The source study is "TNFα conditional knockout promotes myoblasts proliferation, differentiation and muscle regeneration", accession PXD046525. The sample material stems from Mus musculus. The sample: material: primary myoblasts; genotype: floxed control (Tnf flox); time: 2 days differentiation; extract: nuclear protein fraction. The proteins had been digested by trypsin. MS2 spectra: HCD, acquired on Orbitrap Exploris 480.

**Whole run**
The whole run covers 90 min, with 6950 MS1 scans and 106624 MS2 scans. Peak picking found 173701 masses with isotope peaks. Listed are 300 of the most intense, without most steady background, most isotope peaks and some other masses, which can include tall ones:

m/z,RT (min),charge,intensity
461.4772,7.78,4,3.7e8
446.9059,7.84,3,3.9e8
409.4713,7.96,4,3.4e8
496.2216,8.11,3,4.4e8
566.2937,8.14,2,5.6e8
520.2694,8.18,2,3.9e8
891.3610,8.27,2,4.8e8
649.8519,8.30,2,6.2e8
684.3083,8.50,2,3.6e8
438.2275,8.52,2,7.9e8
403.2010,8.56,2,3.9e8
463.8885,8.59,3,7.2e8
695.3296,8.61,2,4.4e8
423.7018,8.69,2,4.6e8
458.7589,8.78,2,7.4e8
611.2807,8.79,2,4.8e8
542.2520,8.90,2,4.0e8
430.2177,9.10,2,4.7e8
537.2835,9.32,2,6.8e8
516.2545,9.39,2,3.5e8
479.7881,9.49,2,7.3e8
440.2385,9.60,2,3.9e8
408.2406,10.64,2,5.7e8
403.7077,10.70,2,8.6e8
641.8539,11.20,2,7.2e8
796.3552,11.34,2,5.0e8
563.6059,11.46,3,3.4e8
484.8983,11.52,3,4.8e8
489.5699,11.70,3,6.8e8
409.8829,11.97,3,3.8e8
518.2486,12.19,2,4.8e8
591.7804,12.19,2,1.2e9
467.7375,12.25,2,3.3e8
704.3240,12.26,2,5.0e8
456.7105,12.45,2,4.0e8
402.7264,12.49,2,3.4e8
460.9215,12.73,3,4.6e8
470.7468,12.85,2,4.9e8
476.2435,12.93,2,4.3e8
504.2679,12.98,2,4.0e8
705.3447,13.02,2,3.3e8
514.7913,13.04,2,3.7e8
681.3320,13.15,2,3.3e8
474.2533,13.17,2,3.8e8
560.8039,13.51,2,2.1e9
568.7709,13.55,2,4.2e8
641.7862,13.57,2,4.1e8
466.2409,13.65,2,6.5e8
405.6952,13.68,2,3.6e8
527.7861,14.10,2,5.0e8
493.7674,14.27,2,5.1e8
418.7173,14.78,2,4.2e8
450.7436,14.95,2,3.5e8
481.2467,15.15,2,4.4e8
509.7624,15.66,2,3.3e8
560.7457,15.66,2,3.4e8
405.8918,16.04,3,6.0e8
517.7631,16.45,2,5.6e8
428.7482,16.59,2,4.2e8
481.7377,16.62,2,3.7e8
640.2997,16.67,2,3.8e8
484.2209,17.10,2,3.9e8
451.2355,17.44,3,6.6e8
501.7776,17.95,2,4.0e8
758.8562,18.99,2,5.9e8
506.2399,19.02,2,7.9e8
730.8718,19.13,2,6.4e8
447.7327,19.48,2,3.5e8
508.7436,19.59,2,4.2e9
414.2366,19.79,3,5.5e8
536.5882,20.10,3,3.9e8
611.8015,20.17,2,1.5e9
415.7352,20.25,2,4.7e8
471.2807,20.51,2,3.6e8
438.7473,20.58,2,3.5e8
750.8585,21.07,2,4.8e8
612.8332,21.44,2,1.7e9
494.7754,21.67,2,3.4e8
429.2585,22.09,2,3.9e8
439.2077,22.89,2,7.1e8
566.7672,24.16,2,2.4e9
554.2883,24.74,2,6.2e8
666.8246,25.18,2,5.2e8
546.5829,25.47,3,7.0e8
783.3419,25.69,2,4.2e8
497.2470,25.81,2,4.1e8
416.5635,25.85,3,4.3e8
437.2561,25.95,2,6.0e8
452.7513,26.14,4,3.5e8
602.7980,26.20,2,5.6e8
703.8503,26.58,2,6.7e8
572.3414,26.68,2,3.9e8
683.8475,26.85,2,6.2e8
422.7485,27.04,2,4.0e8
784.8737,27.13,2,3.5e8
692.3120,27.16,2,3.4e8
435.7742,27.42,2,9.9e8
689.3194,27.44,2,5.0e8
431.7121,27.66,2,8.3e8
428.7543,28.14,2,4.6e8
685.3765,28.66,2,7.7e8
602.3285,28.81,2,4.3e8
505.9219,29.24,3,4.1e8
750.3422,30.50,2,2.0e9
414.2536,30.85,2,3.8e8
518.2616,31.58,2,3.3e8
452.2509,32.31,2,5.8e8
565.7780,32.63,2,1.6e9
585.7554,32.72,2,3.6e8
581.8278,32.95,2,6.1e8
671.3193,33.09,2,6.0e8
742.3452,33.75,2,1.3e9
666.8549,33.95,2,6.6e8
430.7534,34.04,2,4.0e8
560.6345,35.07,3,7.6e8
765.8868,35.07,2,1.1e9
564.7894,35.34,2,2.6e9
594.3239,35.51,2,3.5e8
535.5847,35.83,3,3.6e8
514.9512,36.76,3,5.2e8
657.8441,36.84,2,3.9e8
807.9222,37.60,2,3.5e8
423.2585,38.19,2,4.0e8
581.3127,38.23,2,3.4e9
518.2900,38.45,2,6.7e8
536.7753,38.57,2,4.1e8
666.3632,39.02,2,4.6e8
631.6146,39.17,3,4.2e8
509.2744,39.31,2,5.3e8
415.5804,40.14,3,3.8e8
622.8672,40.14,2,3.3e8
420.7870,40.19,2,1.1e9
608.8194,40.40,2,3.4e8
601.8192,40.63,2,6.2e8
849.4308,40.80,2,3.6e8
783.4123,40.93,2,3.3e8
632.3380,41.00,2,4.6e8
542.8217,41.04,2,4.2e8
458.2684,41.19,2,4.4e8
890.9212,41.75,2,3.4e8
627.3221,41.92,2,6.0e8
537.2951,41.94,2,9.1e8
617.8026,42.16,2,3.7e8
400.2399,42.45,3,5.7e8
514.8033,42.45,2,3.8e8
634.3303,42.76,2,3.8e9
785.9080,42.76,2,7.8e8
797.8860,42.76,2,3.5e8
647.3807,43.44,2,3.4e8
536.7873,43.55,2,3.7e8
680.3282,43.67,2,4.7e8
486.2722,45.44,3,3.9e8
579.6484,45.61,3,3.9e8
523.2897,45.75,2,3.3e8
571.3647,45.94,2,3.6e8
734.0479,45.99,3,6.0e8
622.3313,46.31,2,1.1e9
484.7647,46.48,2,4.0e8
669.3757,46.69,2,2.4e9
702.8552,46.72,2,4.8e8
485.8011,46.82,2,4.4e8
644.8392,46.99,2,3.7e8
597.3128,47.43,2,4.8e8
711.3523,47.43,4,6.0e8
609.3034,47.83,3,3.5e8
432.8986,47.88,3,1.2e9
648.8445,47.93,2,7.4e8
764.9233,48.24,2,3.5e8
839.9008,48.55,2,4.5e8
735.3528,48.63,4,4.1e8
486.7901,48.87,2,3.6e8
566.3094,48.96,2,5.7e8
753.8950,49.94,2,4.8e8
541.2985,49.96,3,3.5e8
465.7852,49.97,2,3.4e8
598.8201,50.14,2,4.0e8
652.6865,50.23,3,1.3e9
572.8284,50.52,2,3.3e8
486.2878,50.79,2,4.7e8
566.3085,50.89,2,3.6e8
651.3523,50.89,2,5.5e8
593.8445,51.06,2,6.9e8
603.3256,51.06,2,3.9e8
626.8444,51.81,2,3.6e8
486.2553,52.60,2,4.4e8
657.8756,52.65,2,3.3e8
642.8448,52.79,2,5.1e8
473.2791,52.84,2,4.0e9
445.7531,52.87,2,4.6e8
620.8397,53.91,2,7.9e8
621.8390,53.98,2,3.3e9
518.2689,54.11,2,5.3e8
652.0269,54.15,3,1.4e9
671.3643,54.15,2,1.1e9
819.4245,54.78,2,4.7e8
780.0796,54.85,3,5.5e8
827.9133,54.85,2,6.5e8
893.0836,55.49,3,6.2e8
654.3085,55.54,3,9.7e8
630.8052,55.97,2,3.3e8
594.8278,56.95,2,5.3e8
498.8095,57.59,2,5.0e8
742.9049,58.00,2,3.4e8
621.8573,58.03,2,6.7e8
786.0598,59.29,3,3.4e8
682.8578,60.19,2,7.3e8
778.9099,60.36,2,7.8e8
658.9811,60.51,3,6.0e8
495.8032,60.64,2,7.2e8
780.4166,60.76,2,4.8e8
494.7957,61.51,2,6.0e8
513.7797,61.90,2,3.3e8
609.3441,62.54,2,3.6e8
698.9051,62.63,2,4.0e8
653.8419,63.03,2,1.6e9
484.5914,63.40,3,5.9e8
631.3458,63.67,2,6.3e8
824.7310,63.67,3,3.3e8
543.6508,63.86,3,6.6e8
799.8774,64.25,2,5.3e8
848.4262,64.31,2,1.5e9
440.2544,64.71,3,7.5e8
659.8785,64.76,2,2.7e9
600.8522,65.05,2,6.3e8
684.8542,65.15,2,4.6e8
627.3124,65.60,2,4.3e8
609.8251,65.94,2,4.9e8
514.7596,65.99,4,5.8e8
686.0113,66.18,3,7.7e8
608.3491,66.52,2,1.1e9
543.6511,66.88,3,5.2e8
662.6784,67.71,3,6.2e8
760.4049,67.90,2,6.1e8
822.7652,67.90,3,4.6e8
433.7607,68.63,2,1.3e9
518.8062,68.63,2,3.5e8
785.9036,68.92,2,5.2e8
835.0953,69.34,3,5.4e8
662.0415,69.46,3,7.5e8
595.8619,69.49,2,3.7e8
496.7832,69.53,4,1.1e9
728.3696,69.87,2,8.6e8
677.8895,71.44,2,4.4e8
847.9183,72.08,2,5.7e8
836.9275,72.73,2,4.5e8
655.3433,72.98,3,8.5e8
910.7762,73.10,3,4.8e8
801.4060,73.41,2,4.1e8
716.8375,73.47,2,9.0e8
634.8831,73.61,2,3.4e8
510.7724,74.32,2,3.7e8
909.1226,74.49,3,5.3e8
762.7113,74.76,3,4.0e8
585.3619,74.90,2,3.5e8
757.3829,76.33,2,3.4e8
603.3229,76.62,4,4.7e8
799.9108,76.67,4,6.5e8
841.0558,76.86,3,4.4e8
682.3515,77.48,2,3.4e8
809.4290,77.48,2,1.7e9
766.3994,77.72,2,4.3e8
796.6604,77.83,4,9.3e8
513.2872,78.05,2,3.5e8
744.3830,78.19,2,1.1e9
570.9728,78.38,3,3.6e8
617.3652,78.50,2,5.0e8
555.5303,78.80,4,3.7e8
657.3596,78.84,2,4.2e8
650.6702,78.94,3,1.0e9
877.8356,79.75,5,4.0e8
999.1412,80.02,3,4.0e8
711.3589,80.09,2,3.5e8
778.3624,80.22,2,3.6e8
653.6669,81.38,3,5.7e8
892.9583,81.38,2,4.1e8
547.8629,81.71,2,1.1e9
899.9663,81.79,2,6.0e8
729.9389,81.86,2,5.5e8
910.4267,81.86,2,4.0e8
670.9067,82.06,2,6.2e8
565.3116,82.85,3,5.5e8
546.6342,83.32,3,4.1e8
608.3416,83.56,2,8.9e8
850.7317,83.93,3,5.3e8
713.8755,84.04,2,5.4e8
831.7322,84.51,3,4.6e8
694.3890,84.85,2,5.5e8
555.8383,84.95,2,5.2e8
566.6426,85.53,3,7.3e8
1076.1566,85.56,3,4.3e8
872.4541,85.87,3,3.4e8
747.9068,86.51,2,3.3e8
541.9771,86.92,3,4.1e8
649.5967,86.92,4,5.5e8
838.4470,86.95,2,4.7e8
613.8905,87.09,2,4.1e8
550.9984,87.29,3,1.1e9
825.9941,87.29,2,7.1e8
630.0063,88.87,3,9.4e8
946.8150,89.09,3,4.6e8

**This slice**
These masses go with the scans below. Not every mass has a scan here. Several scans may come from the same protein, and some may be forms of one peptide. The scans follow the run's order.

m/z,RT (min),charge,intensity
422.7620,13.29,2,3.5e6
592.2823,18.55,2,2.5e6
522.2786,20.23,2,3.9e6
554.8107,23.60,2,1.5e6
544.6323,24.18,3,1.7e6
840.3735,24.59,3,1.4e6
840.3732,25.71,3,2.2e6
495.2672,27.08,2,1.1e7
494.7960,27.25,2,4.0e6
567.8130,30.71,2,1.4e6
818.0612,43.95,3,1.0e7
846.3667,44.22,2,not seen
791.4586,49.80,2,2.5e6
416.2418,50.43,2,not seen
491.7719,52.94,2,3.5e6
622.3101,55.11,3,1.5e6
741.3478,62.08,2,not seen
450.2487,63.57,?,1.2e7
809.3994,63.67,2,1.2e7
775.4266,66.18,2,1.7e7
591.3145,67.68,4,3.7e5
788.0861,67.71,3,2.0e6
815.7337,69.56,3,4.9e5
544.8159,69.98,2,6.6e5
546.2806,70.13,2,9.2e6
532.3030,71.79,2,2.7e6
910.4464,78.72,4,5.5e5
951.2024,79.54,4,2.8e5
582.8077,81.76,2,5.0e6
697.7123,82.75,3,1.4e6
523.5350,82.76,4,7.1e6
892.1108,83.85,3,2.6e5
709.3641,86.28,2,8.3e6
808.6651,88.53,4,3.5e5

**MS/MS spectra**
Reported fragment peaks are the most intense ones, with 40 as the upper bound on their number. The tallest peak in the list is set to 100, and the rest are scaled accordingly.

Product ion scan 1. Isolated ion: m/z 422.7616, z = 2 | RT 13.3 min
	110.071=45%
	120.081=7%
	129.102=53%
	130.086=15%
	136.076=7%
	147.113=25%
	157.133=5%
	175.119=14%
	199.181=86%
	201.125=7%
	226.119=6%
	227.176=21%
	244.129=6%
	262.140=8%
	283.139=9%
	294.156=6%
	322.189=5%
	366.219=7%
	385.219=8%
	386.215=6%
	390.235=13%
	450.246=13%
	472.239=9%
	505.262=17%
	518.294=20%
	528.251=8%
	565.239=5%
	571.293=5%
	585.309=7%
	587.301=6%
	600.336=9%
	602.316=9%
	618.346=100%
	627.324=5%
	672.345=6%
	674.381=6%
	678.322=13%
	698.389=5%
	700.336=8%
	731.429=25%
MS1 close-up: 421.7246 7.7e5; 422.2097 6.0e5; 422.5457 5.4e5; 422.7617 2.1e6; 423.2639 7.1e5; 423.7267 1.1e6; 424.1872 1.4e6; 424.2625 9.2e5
Putative peptide: LILDKDK (probable)
From: Unconventional myosin-Va (Myo5a, Q99104)
Fragment matches: y1-H2O at 129.10, y1-NH3 at 130.09, y1 at 147.11, a2 at 199.18, b2 at 227.18, y2-H2O at 244.13, y2 at 262.14, y6++ at 366.22, y3 at 390.24, int(LDKD) at 472.24, y4 at 505.26, y5-H2O at 600.34, y5 at 618.35, y6 at 731.43

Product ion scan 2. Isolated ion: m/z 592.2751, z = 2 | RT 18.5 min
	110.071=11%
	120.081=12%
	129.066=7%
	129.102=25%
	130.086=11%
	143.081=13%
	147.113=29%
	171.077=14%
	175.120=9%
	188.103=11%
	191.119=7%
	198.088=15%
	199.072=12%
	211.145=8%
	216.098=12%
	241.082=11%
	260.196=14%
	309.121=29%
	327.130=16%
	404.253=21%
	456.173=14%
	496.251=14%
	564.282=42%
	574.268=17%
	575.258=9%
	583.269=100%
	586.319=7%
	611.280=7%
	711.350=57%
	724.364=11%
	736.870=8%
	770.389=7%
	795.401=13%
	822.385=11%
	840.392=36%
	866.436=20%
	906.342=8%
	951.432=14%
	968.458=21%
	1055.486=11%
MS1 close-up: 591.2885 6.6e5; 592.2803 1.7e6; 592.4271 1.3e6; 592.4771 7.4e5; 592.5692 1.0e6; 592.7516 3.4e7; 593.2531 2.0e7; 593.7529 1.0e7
Putative peptide: QSQEFC(cam)GSLK (secure)
From: Acetylcholine receptor subunit gamma (Chrng, P04760)
Fragment matches: imm F at 120.08, y1-H2O at 129.10, y1-NH3 at 130.09, y1 at 147.11, a2 at 188.10, b2-H2O at 198.09, b2-NH3 at 199.07, b2 at 216.10, y2 at 260.20, b3-NH3 at 327.13, y4 at 404.25, b4-NH3 at 456.17, y5 at 564.28, p-H2O++ at 583.27, y6 at 711.35, y7-H2O at 822.39, y7 at 840.39, b8-H2O at 906.34, y8-NH3 at 951.43, y8 at 968.46, y9 at 1055.49

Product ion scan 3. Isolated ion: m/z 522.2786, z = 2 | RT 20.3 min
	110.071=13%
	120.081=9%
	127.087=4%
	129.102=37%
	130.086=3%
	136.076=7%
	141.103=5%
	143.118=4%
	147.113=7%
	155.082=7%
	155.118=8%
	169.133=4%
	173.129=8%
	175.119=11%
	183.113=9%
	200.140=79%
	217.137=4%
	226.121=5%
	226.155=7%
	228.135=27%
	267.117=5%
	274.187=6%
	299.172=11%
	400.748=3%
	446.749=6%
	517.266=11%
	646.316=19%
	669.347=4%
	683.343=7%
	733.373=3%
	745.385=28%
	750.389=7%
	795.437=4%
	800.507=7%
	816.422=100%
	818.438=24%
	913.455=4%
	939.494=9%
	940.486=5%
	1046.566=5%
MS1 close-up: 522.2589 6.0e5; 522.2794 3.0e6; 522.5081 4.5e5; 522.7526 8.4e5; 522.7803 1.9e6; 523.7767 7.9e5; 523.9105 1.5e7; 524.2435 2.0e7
Putative peptide: NIAVENEVR (secure)
From: Ashwin (Q922M7)
Fragment matches: y1 at 175.12, a2 at 200.14, b2 at 228.14, y2 at 274.19, b3 at 299.17, y5 at 646.32, y6 at 745.39, y7 at 816.42

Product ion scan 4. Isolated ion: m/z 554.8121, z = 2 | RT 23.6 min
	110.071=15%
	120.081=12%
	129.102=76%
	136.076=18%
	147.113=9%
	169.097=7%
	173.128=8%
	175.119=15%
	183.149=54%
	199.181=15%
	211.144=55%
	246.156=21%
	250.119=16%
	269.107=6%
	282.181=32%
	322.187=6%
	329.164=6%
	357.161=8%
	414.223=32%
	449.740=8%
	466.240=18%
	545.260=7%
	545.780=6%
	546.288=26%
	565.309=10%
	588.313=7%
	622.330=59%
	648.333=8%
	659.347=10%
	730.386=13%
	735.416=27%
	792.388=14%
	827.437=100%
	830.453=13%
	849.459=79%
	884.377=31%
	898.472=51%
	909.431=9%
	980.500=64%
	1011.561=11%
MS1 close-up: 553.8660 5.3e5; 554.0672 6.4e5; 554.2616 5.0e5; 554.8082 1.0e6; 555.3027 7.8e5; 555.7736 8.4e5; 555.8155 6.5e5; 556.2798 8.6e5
Putative peptide: PLAPAAVQDAR (secure)
From: Acetylcholine receptor subunit gamma (Chrng, P04760)
Fragment matches: int(AP) at 169.10, y1 at 175.12, a2 at 183.15, b2 at 211.14, y2 at 246.16, b3 at 282.18, y8++ at 414.22, y9++ at 449.74, y5 at 588.31, y6 at 659.35, y7 at 730.39, y8 at 827.44, y9 at 898.47, y10 at 1011.56

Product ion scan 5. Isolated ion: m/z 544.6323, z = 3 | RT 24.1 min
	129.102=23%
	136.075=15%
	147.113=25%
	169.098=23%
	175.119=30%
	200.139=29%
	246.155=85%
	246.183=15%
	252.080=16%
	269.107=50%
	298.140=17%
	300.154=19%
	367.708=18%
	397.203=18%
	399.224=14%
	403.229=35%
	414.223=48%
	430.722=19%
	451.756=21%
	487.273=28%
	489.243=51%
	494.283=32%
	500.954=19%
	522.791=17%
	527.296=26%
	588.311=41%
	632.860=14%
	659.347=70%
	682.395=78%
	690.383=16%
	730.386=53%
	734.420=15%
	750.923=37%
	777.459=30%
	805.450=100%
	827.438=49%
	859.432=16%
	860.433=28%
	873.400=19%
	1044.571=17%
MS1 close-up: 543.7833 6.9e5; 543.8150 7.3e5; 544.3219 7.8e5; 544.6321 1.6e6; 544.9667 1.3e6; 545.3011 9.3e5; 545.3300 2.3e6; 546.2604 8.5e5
Relative to scan 4, this peptide measures about 523.27 Da heavier. The peaks in common include scan 4's y1, y2, y5, y6, y7, y8 and y8++. Moved by the same mass: that scan's b2 to 734.42 (b6 here), b3 to 805.45 (b7 here).
Putative peptide: MHVRPLAPAAVQDAR (secure)
From: Acetylcholine receptor subunit gamma (Chrng, P04760)
Fragment matches: int(AP) at 169.10, y1 at 175.12, y2 at 246.16, b2 at 269.11, b6++ at 367.71, b7++ at 403.23, y8++ at 414.22, b8++ at 451.76, b9++ at 487.27, y4 at 489.24, y14+++ at 500.95, b10++ at 522.79, y5 at 588.31, y12++ at 632.86, y6 at 659.35, y13++ at 682.40, y7 at 730.39, b6 at 734.42, y14++ at 750.92, a7 at 777.46, b7 at 805.45, y8 at 827.44, b10 at 1044.57

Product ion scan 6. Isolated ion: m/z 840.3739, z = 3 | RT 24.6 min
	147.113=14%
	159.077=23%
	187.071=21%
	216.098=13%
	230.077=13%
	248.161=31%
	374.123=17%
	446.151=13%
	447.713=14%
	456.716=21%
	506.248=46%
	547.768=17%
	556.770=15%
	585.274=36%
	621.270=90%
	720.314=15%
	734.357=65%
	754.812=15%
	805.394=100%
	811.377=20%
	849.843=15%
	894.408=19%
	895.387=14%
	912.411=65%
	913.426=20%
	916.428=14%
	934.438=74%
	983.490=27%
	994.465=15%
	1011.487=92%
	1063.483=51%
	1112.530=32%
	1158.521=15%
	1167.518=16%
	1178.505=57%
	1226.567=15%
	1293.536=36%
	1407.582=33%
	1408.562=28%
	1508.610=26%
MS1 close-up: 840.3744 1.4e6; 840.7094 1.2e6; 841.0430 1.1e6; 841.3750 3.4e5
Putative peptide: AN(deam)GNARPETVTNDDEEALDEETK (probable)
From: RNA-binding protein 25 (Rbm25, B2RY56)
Fragment matches: y1 at 147.11, a2 at 159.08, b2 at 187.07, a3 at 216.10, int(ND) at 230.08, y2 at 248.16, int(DEE) at 374.12, int(TNDD) at 446.15, b9-H2O++ at 447.71, b9++ at 456.72, y4 at 506.25, b11-H2O++ at 547.77, b11++ at 556.77, b6 at 585.27, y5 at 621.27, b14-NH3++ at 720.31, y6 at 734.36, y13++ at 754.81, y7 at 805.39, b8 at 811.38, b9-H2O at 894.41, b9-NH3 at 895.39, b9 at 912.41, y8-H2O at 916.43, y8 at 934.44, a10 at 983.49, b10-NH3 at 994.47, b10 at 1011.49, y9 at 1063.48, b11 at 1112.53, y21-NH3++ at 1158.52, y10 at 1178.51, b12 at 1226.57, y11 at 1293.54, y12 at 1407.58, y13 at 1508.61

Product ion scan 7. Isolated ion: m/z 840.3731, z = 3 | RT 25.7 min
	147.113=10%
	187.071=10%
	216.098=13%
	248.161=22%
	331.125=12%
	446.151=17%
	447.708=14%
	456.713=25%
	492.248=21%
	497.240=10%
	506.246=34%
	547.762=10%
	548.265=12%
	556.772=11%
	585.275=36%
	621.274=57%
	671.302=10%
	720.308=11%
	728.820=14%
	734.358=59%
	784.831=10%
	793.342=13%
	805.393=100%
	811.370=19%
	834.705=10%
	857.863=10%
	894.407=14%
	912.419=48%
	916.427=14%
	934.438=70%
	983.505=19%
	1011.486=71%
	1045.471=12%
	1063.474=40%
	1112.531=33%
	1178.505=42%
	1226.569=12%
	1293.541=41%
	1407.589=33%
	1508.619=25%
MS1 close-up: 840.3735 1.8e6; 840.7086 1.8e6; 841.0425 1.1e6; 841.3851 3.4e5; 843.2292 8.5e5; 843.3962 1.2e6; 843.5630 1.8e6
Same precursor as scan 6. Recurring here: that scan's y6, y7, y8, y9, y10, y11, y12 and y13.
Putative peptide: AN(deam)GNARPETVTNDDEEALDEETK (secure)
From: RNA-binding protein 25 (Rbm25, B2RY56)
Fragment matches: y1 at 147.11, b2 at 187.07, a3 at 216.10, y2 at 248.16, int(TND) at 331.13, int(TNDD) at 446.15, b9-H2O++ at 447.71, b9++ at 456.71, b10-H2O++ at 497.24, y4 at 506.25, b11-H2O++ at 547.76, b11-H2O++ isotope at 548.27, b11++ at 556.77, b6 at 585.28, y5 at 621.27, b13++ at 671.30, b14-NH3++ at 720.31, b14++ at 728.82, y6 at 734.36, b15-NH3++ at 784.83, b15++ at 793.34, y7 at 805.39, b8 at 811.37, p-NH3+++ at 834.71, b16++ at 857.86, b9-H2O at 894.41, b9 at 912.42, y8-H2O at 916.43, y8 at 934.44, b10 at 1011.49, y9-H2O at 1045.47, y9 at 1063.47, b11 at 1112.53, y10 at 1178.51, b12 at 1226.57, y11 at 1293.54, y12 at 1407.59, y13 at 1508.62

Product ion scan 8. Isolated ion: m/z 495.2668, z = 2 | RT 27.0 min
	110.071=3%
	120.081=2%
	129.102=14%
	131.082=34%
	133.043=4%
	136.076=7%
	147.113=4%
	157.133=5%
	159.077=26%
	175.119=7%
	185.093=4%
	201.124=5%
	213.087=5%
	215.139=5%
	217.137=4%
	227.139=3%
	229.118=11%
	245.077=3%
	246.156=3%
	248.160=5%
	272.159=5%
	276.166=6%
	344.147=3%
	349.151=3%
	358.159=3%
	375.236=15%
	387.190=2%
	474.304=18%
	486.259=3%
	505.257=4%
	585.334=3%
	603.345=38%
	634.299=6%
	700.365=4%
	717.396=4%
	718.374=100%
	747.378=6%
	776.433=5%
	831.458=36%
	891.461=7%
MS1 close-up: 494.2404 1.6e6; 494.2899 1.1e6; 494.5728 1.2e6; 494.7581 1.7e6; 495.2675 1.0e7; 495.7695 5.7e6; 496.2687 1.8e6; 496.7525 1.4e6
Putative peptide: SAIN(deam)EVVTR (secure)
From: Large ribosomal subunit protein eL31 (Rpl31, P62900)
Fragment matches: a2 at 131.08, b2 at 159.08, y1 at 175.12, int(VT) at 201.12, int(IN(deam)) at 229.12, int(N(deam)E) at 245.08, b3 at 272.16, y2 at 276.17, int(N(deam)EV) at 344.15, int(IN(deam)E) at 358.16, y3 at 375.24, b4 at 387.19, y4 at 474.30, p-H2O++ at 486.26, y5-H2O at 585.33, y5 at 603.35, y6-H2O at 700.37, y6 at 718.37, y7 at 831.46

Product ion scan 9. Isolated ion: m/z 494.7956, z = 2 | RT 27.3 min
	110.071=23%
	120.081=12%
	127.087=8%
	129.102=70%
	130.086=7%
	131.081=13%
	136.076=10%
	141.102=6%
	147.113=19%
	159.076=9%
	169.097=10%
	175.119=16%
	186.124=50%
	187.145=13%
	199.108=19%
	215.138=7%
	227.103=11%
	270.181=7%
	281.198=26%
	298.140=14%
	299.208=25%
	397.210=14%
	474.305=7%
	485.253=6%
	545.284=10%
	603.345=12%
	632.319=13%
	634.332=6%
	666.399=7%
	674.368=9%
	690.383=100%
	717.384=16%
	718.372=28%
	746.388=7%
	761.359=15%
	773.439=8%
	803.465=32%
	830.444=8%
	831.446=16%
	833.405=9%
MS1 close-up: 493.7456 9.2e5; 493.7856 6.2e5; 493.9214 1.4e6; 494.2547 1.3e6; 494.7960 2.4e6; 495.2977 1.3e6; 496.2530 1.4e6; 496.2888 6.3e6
Putative peptide: GKLPAEVFK (probable)
From: Bifunctional polynucleotide phosphatase/kinase (Pnkp, Q9JLV6)
Fragment matches: imm F at 120.08, y1-H2O at 129.10, y1-NH3 at 130.09, y1 at 147.11, b2-NH3 at 169.10, b2 at 186.12, b3-H2O at 281.20, int(PAE) at 298.14, b3 at 299.21, int(PAEV) at 397.21, y6 at 690.38, y7 at 803.47

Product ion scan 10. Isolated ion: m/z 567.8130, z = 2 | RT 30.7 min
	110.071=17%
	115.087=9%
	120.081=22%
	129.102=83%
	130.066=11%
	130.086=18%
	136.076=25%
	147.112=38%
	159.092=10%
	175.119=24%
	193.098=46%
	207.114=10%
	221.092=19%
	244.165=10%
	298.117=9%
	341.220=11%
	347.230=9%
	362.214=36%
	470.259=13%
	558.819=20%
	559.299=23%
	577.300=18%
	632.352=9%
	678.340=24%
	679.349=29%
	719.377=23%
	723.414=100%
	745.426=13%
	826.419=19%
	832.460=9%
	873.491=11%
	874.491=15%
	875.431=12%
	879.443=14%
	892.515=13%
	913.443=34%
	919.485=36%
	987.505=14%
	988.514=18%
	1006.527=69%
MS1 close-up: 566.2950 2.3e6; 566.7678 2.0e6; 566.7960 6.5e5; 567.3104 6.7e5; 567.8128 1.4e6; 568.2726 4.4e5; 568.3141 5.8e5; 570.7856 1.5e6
Putative peptide: KSSLGWESLK (secure)
From: Bifunctional polynucleotide phosphatase/kinase (Pnkp, Q9JLV6)
Fragment matches: y1-H2O at 129.10, y1-NH3 at 130.09, y1 at 147.11, imm W at 159.09, y3 at 347.23, p-NH3++ at 559.30, y6 at 719.38, y7 at 832.46, b8 at 875.43, y8 at 919.49, b9 at 988.51, y9 at 1006.53

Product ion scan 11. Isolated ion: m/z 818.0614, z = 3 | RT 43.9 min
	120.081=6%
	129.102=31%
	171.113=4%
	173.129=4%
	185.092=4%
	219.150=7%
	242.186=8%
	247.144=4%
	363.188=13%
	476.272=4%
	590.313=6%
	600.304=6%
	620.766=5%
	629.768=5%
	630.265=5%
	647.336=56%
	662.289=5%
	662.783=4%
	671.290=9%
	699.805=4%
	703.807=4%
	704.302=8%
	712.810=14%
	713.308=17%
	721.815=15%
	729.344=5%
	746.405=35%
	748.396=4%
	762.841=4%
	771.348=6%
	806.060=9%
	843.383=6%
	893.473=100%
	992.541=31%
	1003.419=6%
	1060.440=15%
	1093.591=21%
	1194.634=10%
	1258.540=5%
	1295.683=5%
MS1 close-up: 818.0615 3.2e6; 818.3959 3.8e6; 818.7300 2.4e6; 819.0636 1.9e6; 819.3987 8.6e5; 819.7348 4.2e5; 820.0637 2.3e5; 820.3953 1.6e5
Putative peptide: LKENDENC(cam)GPTTTVFVGNISEK (secure)
From: RNA-binding protein 25 (Rbm25, B2RY56)
Fragment matches: imm F at 120.08, y1-H2O at 129.10, int(VF-CO) at 219.15, b2 at 242.19, int(VF) at 247.14, y3 at 363.19, y4 at 476.27, y5 at 590.31, b5 at 600.30, b11-H2O++ at 620.77, b11++ at 629.77, b11++ isotope at 630.27, y6 at 647.34, b12-H2O++ at 671.29, b13-H2O++ at 721.82, b6 at 729.34, y7 at 746.41, b14-H2O++ at 771.35, b7 at 843.38, y8 at 893.47, y9 at 992.54, b8 at 1003.42, b9 at 1060.44, y10 at 1093.59, y11 at 1194.63, b11 at 1258.54, y12 at 1295.68

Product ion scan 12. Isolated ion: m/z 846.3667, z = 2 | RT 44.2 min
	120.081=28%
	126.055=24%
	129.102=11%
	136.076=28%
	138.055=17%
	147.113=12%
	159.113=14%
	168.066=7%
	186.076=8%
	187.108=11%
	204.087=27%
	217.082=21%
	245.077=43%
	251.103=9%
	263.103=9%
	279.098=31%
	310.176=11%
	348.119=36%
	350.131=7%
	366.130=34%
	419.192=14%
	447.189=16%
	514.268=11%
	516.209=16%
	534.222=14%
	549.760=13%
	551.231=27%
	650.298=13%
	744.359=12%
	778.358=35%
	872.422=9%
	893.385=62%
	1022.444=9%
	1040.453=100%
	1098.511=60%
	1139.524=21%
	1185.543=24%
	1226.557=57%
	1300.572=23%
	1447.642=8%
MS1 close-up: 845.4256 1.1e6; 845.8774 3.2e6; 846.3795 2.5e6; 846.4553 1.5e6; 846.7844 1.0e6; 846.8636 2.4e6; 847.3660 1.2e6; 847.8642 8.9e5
Putative peptide: DEFDSPEQTEGFYK (probable)
From: Ribosomal L1 domain-containing protein 1 (Rsl1d1, Q8BVY0)
Fragment matches: imm F at 120.08, y1-H2O at 129.10, imm Y at 136.08, y1 at 147.11, a2 at 217.08, b2 at 245.08, y2 at 310.18, int(FDSP) at 447.19, y4 at 514.27, y9++ at 549.76, y6 at 744.36, y7 at 872.42, y9 at 1098.51, y10 at 1185.54, y11 at 1300.57, y12 at 1447.64

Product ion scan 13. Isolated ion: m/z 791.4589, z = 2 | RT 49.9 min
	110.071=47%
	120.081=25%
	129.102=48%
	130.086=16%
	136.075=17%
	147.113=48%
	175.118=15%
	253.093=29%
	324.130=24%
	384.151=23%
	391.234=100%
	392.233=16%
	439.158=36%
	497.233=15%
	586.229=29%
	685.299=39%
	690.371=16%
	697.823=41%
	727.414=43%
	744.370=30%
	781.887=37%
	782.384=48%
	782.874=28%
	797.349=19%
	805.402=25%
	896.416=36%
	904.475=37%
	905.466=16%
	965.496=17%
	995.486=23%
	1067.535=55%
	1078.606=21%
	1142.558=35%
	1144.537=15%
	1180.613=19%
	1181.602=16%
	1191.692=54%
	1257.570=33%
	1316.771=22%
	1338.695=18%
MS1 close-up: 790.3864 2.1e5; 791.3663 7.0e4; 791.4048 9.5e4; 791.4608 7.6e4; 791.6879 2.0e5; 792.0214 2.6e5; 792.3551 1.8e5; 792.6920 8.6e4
Putative peptide: KHGVNTISQIIPFK (probable)
From: Ribosomal L1 domain-containing protein 1 (Rsl1d1, Q8BVY0)
Fragment matches: imm H at 110.07, imm F at 120.08, y1-H2O at 129.10, y1-NH3 at 130.09, y1 at 147.11, y3 at 391.23, y13++ at 727.41, b10 at 1078.61, b11 at 1191.69, y12 at 1316.77

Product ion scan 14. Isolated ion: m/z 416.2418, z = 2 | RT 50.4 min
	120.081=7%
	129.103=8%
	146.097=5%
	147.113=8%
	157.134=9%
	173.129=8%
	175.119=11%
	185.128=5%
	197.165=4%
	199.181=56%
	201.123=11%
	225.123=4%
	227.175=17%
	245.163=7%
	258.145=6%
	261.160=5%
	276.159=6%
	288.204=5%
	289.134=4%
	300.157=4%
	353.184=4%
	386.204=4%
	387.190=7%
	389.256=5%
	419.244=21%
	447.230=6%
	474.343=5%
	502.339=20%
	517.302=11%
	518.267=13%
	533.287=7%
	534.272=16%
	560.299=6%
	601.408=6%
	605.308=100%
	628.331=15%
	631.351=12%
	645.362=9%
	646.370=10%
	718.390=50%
Putative peptide: LLADLMR (probable)
From: Acetylcholine receptor subunit gamma (Chrng, P04760)
Fragment matches: int(LA-CO) at 157.13, y1 at 175.12, int(LA) at 185.13, a2 at 199.18, b2 at 227.18, y2-NH3 at 289.13, int(LAD) at 300.16, y3 at 419.24, y4 at 534.27, y5 at 605.31, y6 at 718.39

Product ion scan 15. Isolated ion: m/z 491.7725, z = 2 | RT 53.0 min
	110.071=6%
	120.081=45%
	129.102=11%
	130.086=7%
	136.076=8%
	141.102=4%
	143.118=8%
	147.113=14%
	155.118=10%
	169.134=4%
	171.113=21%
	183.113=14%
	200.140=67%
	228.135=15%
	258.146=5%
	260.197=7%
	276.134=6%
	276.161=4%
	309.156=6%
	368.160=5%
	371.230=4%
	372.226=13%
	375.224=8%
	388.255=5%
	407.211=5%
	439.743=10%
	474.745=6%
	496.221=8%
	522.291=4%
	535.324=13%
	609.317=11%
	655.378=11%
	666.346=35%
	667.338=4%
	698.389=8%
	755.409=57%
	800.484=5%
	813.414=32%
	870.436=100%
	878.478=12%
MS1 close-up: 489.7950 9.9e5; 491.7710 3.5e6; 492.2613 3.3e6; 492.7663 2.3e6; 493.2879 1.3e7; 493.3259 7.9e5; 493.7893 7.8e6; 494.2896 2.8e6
Putative peptide: NLGYFQLK (secure)
From: UDP-glucose:glycoprotein glucosyltransferase 1 (Uggt1, Q6P5E4)
Fragment matches: imm F at 120.08, y1-H2O at 129.10, y1-NH3 at 130.09, imm Y at 136.08, int(LG-CO) at 143.12, y1 at 147.11, int(LG) at 171.11, a2 at 200.14, b2 at 228.14, y2 at 260.20, int(FQ) at 276.13, int(GYF) at 368.16, y3-NH3 at 371.23, y3 at 388.26, int(GYFQ) at 496.22, y4 at 535.32, y5 at 698.39, y6 at 755.41

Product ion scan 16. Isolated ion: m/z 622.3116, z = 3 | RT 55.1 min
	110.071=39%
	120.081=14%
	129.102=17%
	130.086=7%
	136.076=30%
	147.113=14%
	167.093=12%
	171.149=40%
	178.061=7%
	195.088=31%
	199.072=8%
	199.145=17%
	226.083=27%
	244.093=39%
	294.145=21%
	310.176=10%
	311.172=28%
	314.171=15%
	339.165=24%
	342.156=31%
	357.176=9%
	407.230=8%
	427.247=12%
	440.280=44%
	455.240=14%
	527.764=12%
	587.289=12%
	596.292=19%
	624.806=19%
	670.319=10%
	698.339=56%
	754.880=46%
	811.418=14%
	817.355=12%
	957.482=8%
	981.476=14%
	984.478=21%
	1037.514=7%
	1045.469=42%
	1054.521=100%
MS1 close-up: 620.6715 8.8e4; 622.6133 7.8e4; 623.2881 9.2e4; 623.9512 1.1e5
Putative peptide: ENILFGHPLQENYYK (secure)
From: Multidrug resistance-associated protein 1 (Abcc1, O35379)
Fragment matches: imm H at 110.07, imm F at 120.08, y1-H2O at 129.10, y1-NH3 at 130.09, imm Y at 136.08, y1 at 147.11, int(GH-CO) at 167.09, int(GH) at 195.09, b2-H2O at 226.08, b2 at 244.09, y4++ at 294.15, y2 at 310.18, b3-H2O at 339.17, int(FGH) at 342.16, b3 at 357.18, int(LFGH) at 455.24, y8++ at 527.76, y9++ at 596.29, y10++ at 624.81, y11++ at 698.34, y12++ at 754.88, b7 at 811.42, y8 at 1054.52

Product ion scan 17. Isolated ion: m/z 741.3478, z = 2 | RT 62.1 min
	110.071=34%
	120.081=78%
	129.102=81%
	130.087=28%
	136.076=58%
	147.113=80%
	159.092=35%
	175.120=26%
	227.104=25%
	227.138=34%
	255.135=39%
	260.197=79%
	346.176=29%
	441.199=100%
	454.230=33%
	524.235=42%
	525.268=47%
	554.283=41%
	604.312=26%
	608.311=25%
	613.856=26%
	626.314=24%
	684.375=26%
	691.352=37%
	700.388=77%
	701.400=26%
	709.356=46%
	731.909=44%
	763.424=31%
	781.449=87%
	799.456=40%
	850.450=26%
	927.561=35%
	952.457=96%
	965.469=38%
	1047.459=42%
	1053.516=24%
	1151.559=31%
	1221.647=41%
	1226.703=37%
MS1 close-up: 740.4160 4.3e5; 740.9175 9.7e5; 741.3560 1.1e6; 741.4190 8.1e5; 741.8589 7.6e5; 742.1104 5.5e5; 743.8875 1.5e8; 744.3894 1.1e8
Putative peptide: IGC(cam)WDFVEATQR (probable)
From: Mediator of RNA polymerase II transcription subunit 13 (Med13, Q5SWW4)
Fragment matches: imm F at 120.08, imm W at 159.09, y1 at 175.12, y5 at 604.31, y7 at 850.45, y8 at 965.47, y9 at 1151.56

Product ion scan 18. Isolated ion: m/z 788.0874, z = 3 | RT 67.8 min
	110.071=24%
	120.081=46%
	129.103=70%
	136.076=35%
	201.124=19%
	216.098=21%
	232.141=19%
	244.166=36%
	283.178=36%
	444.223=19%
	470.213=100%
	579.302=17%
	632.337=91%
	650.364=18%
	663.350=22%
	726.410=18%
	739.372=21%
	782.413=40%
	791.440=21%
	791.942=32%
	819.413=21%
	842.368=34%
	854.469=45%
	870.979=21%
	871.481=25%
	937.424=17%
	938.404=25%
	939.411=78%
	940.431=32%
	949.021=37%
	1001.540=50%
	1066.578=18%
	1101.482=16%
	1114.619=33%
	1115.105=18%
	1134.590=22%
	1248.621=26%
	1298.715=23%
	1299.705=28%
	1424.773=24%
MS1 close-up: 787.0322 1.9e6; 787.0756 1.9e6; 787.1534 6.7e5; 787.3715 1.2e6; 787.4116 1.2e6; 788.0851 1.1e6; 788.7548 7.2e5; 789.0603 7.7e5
Putative peptide: RVEDLLQFINSSEAKPVSSSR (probable)
From: Protein FAM193A (Fam193a, Q8CGI1)
Fragment matches: b2-NH3++ at 120.08, y6 at 632.34, b6 at 726.41, p-NH3+++ at 782.41, b7 at 854.47, b8 at 1001.54, b9 at 1114.62, y11 at 1134.59, y12 at 1248.62

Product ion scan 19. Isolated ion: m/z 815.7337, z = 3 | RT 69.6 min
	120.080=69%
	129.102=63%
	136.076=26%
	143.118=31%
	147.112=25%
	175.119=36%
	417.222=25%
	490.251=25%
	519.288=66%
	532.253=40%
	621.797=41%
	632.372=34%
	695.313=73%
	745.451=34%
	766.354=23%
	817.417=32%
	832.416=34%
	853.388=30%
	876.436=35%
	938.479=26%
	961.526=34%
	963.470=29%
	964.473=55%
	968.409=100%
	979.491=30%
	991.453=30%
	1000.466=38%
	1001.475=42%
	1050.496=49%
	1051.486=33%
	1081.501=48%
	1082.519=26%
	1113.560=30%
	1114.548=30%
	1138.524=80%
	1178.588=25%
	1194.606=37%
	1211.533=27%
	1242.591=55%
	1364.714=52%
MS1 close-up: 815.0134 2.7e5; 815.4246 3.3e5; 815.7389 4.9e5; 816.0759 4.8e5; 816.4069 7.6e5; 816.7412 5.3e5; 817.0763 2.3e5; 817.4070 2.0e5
Putative peptide: KYPYVEVN(deam)SILGIDSAYDQNR (probable)
From: UDP-glucose:glycoprotein glucosyltransferase 1 (Uggt1, Q6P5E4)
Fragment matches: imm Y at 136.08, y1 at 175.12, y3 at 417.22, y4 at 532.25, y5 at 695.31, y6 at 766.35, y7 at 853.39, y8 at 968.41, b9 at 1081.50, y10 at 1138.52, b10 at 1194.61, b12 at 1364.71

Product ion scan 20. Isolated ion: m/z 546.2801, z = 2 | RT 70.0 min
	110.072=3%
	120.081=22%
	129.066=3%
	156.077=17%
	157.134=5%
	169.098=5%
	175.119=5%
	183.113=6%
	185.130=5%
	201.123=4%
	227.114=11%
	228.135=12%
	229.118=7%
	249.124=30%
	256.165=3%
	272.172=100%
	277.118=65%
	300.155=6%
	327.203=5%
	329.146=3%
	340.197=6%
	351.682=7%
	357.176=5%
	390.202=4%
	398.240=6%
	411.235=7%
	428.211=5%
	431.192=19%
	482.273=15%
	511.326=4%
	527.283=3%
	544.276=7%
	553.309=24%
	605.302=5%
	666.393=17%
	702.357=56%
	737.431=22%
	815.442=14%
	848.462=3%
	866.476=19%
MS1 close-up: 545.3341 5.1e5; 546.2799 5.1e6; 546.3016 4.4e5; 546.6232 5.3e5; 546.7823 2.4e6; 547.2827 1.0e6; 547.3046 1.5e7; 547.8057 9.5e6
Putative peptide: FELPAFDPR (secure)
From: Bifunctional polynucleotide phosphatase/kinase (Pnkp, Q9JLV6)
Fragment matches: imm F at 120.08, int(PA) at 169.10, y1 at 175.12, a2 at 249.12, y2 at 272.17, b2 at 277.12, y6++ at 351.68, b3 at 390.20, int(PAFD) at 431.19, y5 at 605.30, y6 at 702.36, y7 at 815.44

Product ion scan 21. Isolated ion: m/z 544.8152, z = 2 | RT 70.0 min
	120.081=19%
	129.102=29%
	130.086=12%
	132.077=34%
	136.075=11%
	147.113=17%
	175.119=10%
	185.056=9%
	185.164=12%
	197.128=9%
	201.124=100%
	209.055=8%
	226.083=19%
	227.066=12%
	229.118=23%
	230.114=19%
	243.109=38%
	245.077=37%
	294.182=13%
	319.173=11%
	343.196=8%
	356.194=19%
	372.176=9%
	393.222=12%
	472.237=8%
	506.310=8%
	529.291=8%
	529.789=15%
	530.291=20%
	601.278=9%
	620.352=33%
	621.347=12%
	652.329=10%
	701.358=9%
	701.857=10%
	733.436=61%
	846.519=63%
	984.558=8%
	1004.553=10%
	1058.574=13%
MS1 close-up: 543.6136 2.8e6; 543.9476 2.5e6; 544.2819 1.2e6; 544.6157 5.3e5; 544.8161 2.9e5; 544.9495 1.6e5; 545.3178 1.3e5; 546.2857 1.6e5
Putative peptide: unidentified

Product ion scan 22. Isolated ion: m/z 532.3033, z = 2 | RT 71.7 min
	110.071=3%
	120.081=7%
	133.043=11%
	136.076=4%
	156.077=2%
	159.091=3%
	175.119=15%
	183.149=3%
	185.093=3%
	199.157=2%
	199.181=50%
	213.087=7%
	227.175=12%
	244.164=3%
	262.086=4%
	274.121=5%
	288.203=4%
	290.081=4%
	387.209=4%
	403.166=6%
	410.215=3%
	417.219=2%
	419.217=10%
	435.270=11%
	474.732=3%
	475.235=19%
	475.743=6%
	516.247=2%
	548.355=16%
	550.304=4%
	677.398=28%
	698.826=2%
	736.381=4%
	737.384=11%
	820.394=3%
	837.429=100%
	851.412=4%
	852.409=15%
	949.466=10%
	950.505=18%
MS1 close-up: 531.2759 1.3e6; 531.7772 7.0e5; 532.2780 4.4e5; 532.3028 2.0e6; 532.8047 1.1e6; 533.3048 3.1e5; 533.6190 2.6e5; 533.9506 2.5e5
Putative peptide: LLC(cam)ELFIR (secure)
From: Protein polybromo-1 (Pbrm1, Q8BSQ9)
Fragment matches: imm F at 120.08, imm C(cam) at 133.04, y1 at 175.12, a2 at 199.18, b2 at 227.18, int(C(cam)E-CO) at 262.09, int(LC(cam)) at 274.12, y2 at 288.20, int(C(cam)E) at 290.08, b3 at 387.21, int(LC(cam)E) at 403.17, y6-H2O++ at 410.22, y6++ at 419.22, y3 at 435.27, b4 at 516.25, y4 at 548.36, y5 at 677.40, y6-NH3 at 820.39, y6 at 837.43, y7 at 950.51

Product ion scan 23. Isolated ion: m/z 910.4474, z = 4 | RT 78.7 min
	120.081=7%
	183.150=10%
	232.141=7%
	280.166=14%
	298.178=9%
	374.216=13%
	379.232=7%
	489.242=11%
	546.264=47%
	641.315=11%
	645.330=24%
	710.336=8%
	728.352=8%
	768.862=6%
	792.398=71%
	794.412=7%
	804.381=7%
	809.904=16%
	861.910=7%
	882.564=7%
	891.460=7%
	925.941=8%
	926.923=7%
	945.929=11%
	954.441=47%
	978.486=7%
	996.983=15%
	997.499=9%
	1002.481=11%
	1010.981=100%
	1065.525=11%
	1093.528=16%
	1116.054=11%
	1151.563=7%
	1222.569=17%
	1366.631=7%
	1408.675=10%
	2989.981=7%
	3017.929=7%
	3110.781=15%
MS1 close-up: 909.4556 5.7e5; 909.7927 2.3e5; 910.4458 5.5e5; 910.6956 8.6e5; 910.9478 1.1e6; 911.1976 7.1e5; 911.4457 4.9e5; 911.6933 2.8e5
Putative peptide: KPVSGMWDHLQEQANEGIPISVEDSVFVGDAAGR (secure)
From: Bifunctional polynucleotide phosphatase/kinase (Pnkp, Q9JLV6)
Fragment matches: imm F at 120.08, y2 at 232.14, int(PIS-H2O) at 280.17, int(PIS) at 298.18, y4 at 374.22, y5 at 489.24, y6 at 546.26, int(PISVED) at 641.32, y7 at 645.33, b13++ at 768.86, y8 at 792.40, b14++ at 804.38, y16++ at 809.90, y9 at 891.46, b16++ at 925.94, b17-NH3++ at 945.93, b17++ at 954.44, y10 at 978.49, b18-NH3++ at 1002.48, b18++ at 1010.98, y11 at 1093.53, b20++ at 1116.05, b10 at 1151.56, y12 at 1222.57, b12 at 1408.68

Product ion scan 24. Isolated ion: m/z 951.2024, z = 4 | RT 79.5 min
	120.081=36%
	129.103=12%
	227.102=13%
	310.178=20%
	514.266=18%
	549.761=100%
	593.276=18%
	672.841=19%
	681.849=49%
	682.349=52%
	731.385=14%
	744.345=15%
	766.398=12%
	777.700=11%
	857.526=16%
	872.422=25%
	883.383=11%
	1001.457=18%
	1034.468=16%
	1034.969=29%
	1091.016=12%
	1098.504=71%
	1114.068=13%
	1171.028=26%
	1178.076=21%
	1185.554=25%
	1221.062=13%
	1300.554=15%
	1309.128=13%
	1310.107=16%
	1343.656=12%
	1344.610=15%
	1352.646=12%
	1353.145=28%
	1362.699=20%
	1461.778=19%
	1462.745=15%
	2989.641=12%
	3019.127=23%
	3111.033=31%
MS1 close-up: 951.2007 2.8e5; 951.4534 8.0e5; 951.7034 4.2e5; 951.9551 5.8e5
Compared with scan 12, the neutral mass is about 2110.06 Da heavier. Recurring here: that scan's y2, y4, y6, y7, y9, y9++, y10 and y11.
Putative peptide: VPLPHSILSESSDVC(cam)LFTKDEFDSPEQTEGFYK (probable)
From: Ribosomal L1 domain-containing protein 1 (Rsl1d1, Q8BVY0)
Fragment matches: imm F at 120.08, y1-H2O at 129.10, int(PE) at 227.10, y2 at 310.18, y4 at 514.27, y9++ at 549.76, y10++ at 593.28, b13-H2O++ at 672.84, b13++ at 681.85, b13++ isotope at 682.35, b14++ at 731.39, y6 at 744.35, b8 at 857.53, y7 at 872.42, y8 at 1001.46, y17++ at 1034.47, y17++ isotope at 1034.97, y18++ at 1091.02, y9 at 1098.50, y19++ at 1171.03, b21++ at 1178.08, y10 at 1185.55, y11 at 1300.55, b23++ at 1309.13, b24-H2O++ at 1343.66, b24++ at 1352.65, b24++ isotope at 1353.15, b13 at 1362.70, b14 at 1461.78

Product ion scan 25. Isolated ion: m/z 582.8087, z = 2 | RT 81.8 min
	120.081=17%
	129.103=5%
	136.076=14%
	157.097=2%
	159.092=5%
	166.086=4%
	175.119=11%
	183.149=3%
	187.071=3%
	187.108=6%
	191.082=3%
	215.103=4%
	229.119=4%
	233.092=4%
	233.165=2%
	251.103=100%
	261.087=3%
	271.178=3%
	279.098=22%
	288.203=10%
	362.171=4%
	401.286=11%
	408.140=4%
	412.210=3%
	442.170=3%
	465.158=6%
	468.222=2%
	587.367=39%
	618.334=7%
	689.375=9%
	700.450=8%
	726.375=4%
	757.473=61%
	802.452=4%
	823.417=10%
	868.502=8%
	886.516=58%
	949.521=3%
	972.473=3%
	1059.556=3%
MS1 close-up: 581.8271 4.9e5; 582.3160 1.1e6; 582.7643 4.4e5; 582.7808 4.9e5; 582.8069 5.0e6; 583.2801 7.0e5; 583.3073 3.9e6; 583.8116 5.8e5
Putative peptide: DYEGLWILR (secure)
From: Acetylcholine receptor subunit gamma (Chrng, P04760)
Fragment matches: imm Y at 136.08, imm W at 159.09, y1 at 175.12, int(EG) at 187.07, a2 at 251.10, b2-H2O at 261.09, y2-NH3 at 271.18, b2 at 279.10, y2 at 288.20, y3 at 401.29, b3 at 408.14, b4 at 465.16, y4 at 587.37, y5 at 700.45, y6 at 757.47, y7-H2O at 868.50, y7 at 886.52, b8-H2O at 972.47

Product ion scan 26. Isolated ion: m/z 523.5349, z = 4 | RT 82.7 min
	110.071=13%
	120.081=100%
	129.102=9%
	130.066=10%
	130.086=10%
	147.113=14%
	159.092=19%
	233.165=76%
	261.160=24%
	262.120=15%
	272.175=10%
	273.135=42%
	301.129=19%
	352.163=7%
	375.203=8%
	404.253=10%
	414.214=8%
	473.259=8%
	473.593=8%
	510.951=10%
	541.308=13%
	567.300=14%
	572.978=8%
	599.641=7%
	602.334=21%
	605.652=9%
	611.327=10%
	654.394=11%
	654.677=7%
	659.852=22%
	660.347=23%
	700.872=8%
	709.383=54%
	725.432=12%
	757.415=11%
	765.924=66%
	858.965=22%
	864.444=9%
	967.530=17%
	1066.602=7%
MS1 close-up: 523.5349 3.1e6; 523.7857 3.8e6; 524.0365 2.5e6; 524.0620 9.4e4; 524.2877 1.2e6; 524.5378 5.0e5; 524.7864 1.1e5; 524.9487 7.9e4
Putative peptide: LFNWIVDHVNQALHSAVK (secure)
From: Unconventional myosin-Va (Myo5a, Q99104)
Fragment matches: imm H at 110.07, imm F at 120.08, y1-H2O at 129.10, y1-NH3 at 130.09, y1 at 147.11, imm W at 159.09, a2 at 233.17, b2 at 261.16, int(FN) at 262.12, int(NW-CO) at 273.14, int(NW) at 301.13, int(VDH) at 352.16, b3 at 375.20, y4 at 404.25, int(NWI) at 414.21, y13+++ at 473.26, y13+++ isotope at 473.59, y14+++ at 510.95, y5 at 541.31, y15+++ at 572.98, y11++ at 602.33, y6 at 654.39, y12++ at 659.85, y13-NH3++ at 700.87, y13++ at 709.38, y7 at 725.43, y14-NH3++ at 757.42, y14++ at 765.92, y15++ at 858.97, y9 at 967.53, y10 at 1066.60

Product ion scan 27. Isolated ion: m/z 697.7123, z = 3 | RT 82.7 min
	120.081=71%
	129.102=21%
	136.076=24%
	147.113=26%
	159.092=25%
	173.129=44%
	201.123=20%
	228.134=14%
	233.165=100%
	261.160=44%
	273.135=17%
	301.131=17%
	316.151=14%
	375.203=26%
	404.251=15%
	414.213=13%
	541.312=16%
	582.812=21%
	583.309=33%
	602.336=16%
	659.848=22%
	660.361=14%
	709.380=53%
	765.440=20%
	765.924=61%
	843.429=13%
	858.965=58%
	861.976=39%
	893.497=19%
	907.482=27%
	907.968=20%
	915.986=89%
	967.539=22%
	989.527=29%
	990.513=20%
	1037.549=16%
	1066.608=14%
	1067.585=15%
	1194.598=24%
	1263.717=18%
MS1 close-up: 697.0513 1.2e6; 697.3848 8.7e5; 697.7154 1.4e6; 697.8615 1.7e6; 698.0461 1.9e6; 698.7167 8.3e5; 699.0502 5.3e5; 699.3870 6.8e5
Same neutral mass as scan 26, in a different charge state and at about the same time. The peaks in common include that scan's y5, y9, y10, y11++, y12++, y13++, y14++ and y15++.
Putative peptide: LFNWIVDHVNQALHSAVK (secure)
From: Unconventional myosin-Va (Myo5a, Q99104)
Fragment matches: imm F at 120.08, y1-H2O at 129.10, y1 at 147.11, imm W at 159.09, a2 at 233.17, b2 at 261.16, int(NW-CO) at 273.14, int(NW) at 301.13, b3 at 375.20, y4 at 404.25, int(NWI) at 414.21, y5 at 541.31, y11++ at 602.34, y12++ at 659.85, y13++ at 709.38, y14++ at 765.92, y15++ at 858.97, y16-NH3++ at 907.48, y16++ at 915.99, y9 at 967.54, y17++ at 989.53, y10 at 1066.61
Probable second peptide in the scan: SLDWQMVFLQK (2+), giving b2 at 201.12, b3 at 316.15, y6 at 765.44, y7 at 893.50, y9 at 1194.60

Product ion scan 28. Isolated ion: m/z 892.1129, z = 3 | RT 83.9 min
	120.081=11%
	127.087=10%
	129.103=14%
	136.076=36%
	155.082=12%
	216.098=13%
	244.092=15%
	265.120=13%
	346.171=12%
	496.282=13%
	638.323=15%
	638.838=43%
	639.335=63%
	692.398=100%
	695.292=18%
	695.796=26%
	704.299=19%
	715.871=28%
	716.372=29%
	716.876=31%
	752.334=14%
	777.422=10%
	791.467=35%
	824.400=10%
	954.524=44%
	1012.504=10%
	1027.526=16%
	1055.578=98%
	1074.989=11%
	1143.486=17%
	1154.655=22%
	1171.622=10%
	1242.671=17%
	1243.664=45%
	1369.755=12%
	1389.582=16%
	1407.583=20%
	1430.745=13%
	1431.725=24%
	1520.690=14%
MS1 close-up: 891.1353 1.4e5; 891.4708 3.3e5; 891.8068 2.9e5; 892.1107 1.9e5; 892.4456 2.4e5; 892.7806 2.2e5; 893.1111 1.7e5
Putative peptide: NEDEDSPN(deam)KLYTLVTYVPVTTFK (favoured); N(deam)EDEDSPNKLYTLVTYVPVTTFK (outside chance)
Too few site-determining ions to place the modification firmly.
From: Large ribosomal subunit protein eL31 (Rpl31, P62900), if the peptide is right
Fragment matches for the leading candidate: imm F at 120.08, y1-H2O at 129.10, imm Y at 136.08, a2 at 216.10, b2 at 244.09, int(YT) at 265.12, y4 at 496.28, y6 at 692.40, b12-H2O++ at 695.29, b12-NH3++ at 695.80, b12++ at 704.30, b13-NH3++ at 752.33, y7 at 791.47, y8 at 954.52, y9 at 1055.58, b10 at 1143.49, y10 at 1154.66, b12-H2O at 1389.58, b12 at 1407.58, b13 at 1520.69

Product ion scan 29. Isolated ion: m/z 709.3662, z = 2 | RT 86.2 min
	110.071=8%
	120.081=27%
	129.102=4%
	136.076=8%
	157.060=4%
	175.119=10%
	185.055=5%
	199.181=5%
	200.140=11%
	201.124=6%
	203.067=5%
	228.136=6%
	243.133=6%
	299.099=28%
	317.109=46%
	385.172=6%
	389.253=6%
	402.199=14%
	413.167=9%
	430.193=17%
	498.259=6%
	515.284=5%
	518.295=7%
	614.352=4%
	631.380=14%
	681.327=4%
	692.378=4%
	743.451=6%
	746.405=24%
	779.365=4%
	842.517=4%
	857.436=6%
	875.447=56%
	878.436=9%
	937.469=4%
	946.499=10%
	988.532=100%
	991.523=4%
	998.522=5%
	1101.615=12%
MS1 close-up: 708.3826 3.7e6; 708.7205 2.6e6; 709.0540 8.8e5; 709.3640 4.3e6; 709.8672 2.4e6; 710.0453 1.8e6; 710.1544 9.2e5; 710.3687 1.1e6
Putative peptide: N(deam)SNILEDLETLR (probable)
From: Coatomer subunit delta (Arcn1, Q5XJY5)
Fragment matches: y1 at 175.12, b2-H2O at 185.06, int(NI-CO) at 200.14, b2 at 203.07, int(NI) at 228.14, int(LE) at 243.13, b3-H2O at 299.10, b3 at 317.11, y3 at 389.25, a4 at 402.20, b4-NH3 at 413.17, b4 at 430.19, y4 at 518.30, y5-NH3 at 614.35, y5 at 631.38, y6 at 746.41, y7-H2O at 857.44, y7 at 875.45, y8 at 988.53, y9 at 1101.62

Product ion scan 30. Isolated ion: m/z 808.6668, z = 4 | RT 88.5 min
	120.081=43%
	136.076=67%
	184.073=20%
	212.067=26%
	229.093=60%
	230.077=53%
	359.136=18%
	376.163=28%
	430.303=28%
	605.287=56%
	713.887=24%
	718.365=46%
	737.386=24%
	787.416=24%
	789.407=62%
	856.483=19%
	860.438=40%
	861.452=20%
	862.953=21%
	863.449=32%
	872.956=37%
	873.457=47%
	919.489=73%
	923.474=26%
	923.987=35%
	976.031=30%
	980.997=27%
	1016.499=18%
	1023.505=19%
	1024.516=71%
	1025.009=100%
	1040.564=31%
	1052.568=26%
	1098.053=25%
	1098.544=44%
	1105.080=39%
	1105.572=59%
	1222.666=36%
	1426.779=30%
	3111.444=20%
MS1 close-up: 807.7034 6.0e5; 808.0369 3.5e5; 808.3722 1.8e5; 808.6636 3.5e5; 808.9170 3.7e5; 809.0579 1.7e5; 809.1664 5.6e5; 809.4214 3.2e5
Putative peptide: APSGLQGPPQAHHFVSLLLEEYAALC(cam)QAAR (probable)
From: Protein FAM193A (Fam193a, Q8CGI1)
Fragment matches: imm F at 120.08, imm Y at 136.08, y5 at 605.29, y6 at 718.37, b9-H2O at 787.42, y7 at 789.41, y8 at 860.44, b17++ at 862.95, b17++ isotope at 863.45, b18++ at 919.49, b19++ at 976.03, y9 at 1023.51, b20++ at 1040.56, b21++ at 1105.08, y19-H2O++ at 1105.57

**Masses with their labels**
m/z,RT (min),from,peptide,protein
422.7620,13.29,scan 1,LILDKDK,Myo5a
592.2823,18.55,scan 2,QSQEFC(cam)GSLK,Chrng
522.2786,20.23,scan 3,NIAVENEVR,Ashwin (Q922M7)
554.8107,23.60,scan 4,PLAPAAVQDAR,Chrng
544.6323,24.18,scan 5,MHVRPLAPAAVQDAR,Chrng
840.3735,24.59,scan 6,AN(deam)GNARPETVTNDDEEALDEETK,Rbm25
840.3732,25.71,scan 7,AN(deam)GNARPETVTNDDEEALDEETK,Rbm25
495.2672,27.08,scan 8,SAIN(deam)EVVTR,Rpl31
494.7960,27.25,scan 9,GKLPAEVFK,Pnkp
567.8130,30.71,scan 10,KSSLGWESLK,Pnkp
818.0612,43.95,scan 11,LKENDENC(cam)GPTTTVFVGNISEK,Rbm25
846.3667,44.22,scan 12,DEFDSPEQTEGFYK,Rsl1d1
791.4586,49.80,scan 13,KHGVNTISQIIPFK,Rsl1d1
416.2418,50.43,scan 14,LLADLMR,Chrng
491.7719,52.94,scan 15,NLGYFQLK,Uggt1
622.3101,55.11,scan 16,ENILFGHPLQENYYK,Abcc1
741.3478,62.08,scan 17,IGC(cam)WDFVEATQR,Med13
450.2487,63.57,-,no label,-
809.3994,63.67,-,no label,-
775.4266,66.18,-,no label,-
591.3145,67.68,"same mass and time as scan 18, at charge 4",RVEDLLQFINSSEAKPVSSSR,Fam193a
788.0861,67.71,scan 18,RVEDLLQFINSSEAKPVSSSR,Fam193a
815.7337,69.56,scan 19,KYPYVEVN(deam)SILGIDSAYDQNR,Uggt1
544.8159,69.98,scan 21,no label,-
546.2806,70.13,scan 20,FELPAFDPR,Pnkp
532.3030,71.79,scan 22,LLC(cam)ELFIR,Pbrm1
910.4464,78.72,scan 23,KPVSGMWDHLQEQANEGIPISVEDSVFVGDAAGR,Pnkp
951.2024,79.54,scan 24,VPLPHSILSESSDVC(cam)LFTKDEFDSPEQTEGFYK,Rsl1d1
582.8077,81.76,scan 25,DYEGLWILR,Chrng
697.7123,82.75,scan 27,LFNWIVDHVNQALHSAVK,Myo5a
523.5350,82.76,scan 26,LFNWIVDHVNQALHSAVK,Myo5a
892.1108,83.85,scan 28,NEDEDSPN(deam)KLYTLVTYVPVTTFK (uncertain),"Rpl31, if the peptide is right"
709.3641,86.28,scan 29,N(deam)SNILEDLETLR,Arcn1
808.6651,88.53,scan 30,APSGLQGPPQAHHFVSLLLEEYAALC(cam)QAAR,Fam193a

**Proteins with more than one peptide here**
- Scans 1, 26 and 27: 2 peptides of Unconventional myosin-Va (Myo5a, Q99104). These scans cover residues 411-428 and 734-740 of its 1853 residues.
- Scans 2, 4, 5, 14 and 25: 5 peptides of Acetylcholine receptor subunit gamma (Chrng, P04760). These scans cover residues 29-35, 93-101, 357-371 and 425-434 of its 519 residues.
- Scans 6, 7 and 11: 2 peptides of RNA-binding protein 25 (Rbm25, B2RY56). These scans cover residues 76-97 and 178-200 of its 838 residues.
- Scans 9, 10, 20 and 23: 4 peptides of Bifunctional polynucleotide phosphatase/kinase (Pnkp, Q9JLV6). These scans cover residues 141-150, 224-232, 259-292 and 335-343 of its 522 residues.
- Scans 12, 13 and 24: 3 peptides of Ribosomal L1 domain-containing protein 1 (Rsl1d1, Q8BVY0). These scans cover residues 82-114 and 119-132 of its 452 residues.
- Scans 15 and 19: 2 peptides of UDP-glucose:glycoprotein glucosyltransferase 1 (Uggt1, Q6P5E4). These scans cover residues 596-616 and 1150-1157 of its 1551 residues.
- Scans 18 and 30: 2 peptides of Protein FAM193A (Fam193a, Q8CGI1). These scans cover residues 17-46 and 851-871 of its 1231 residues.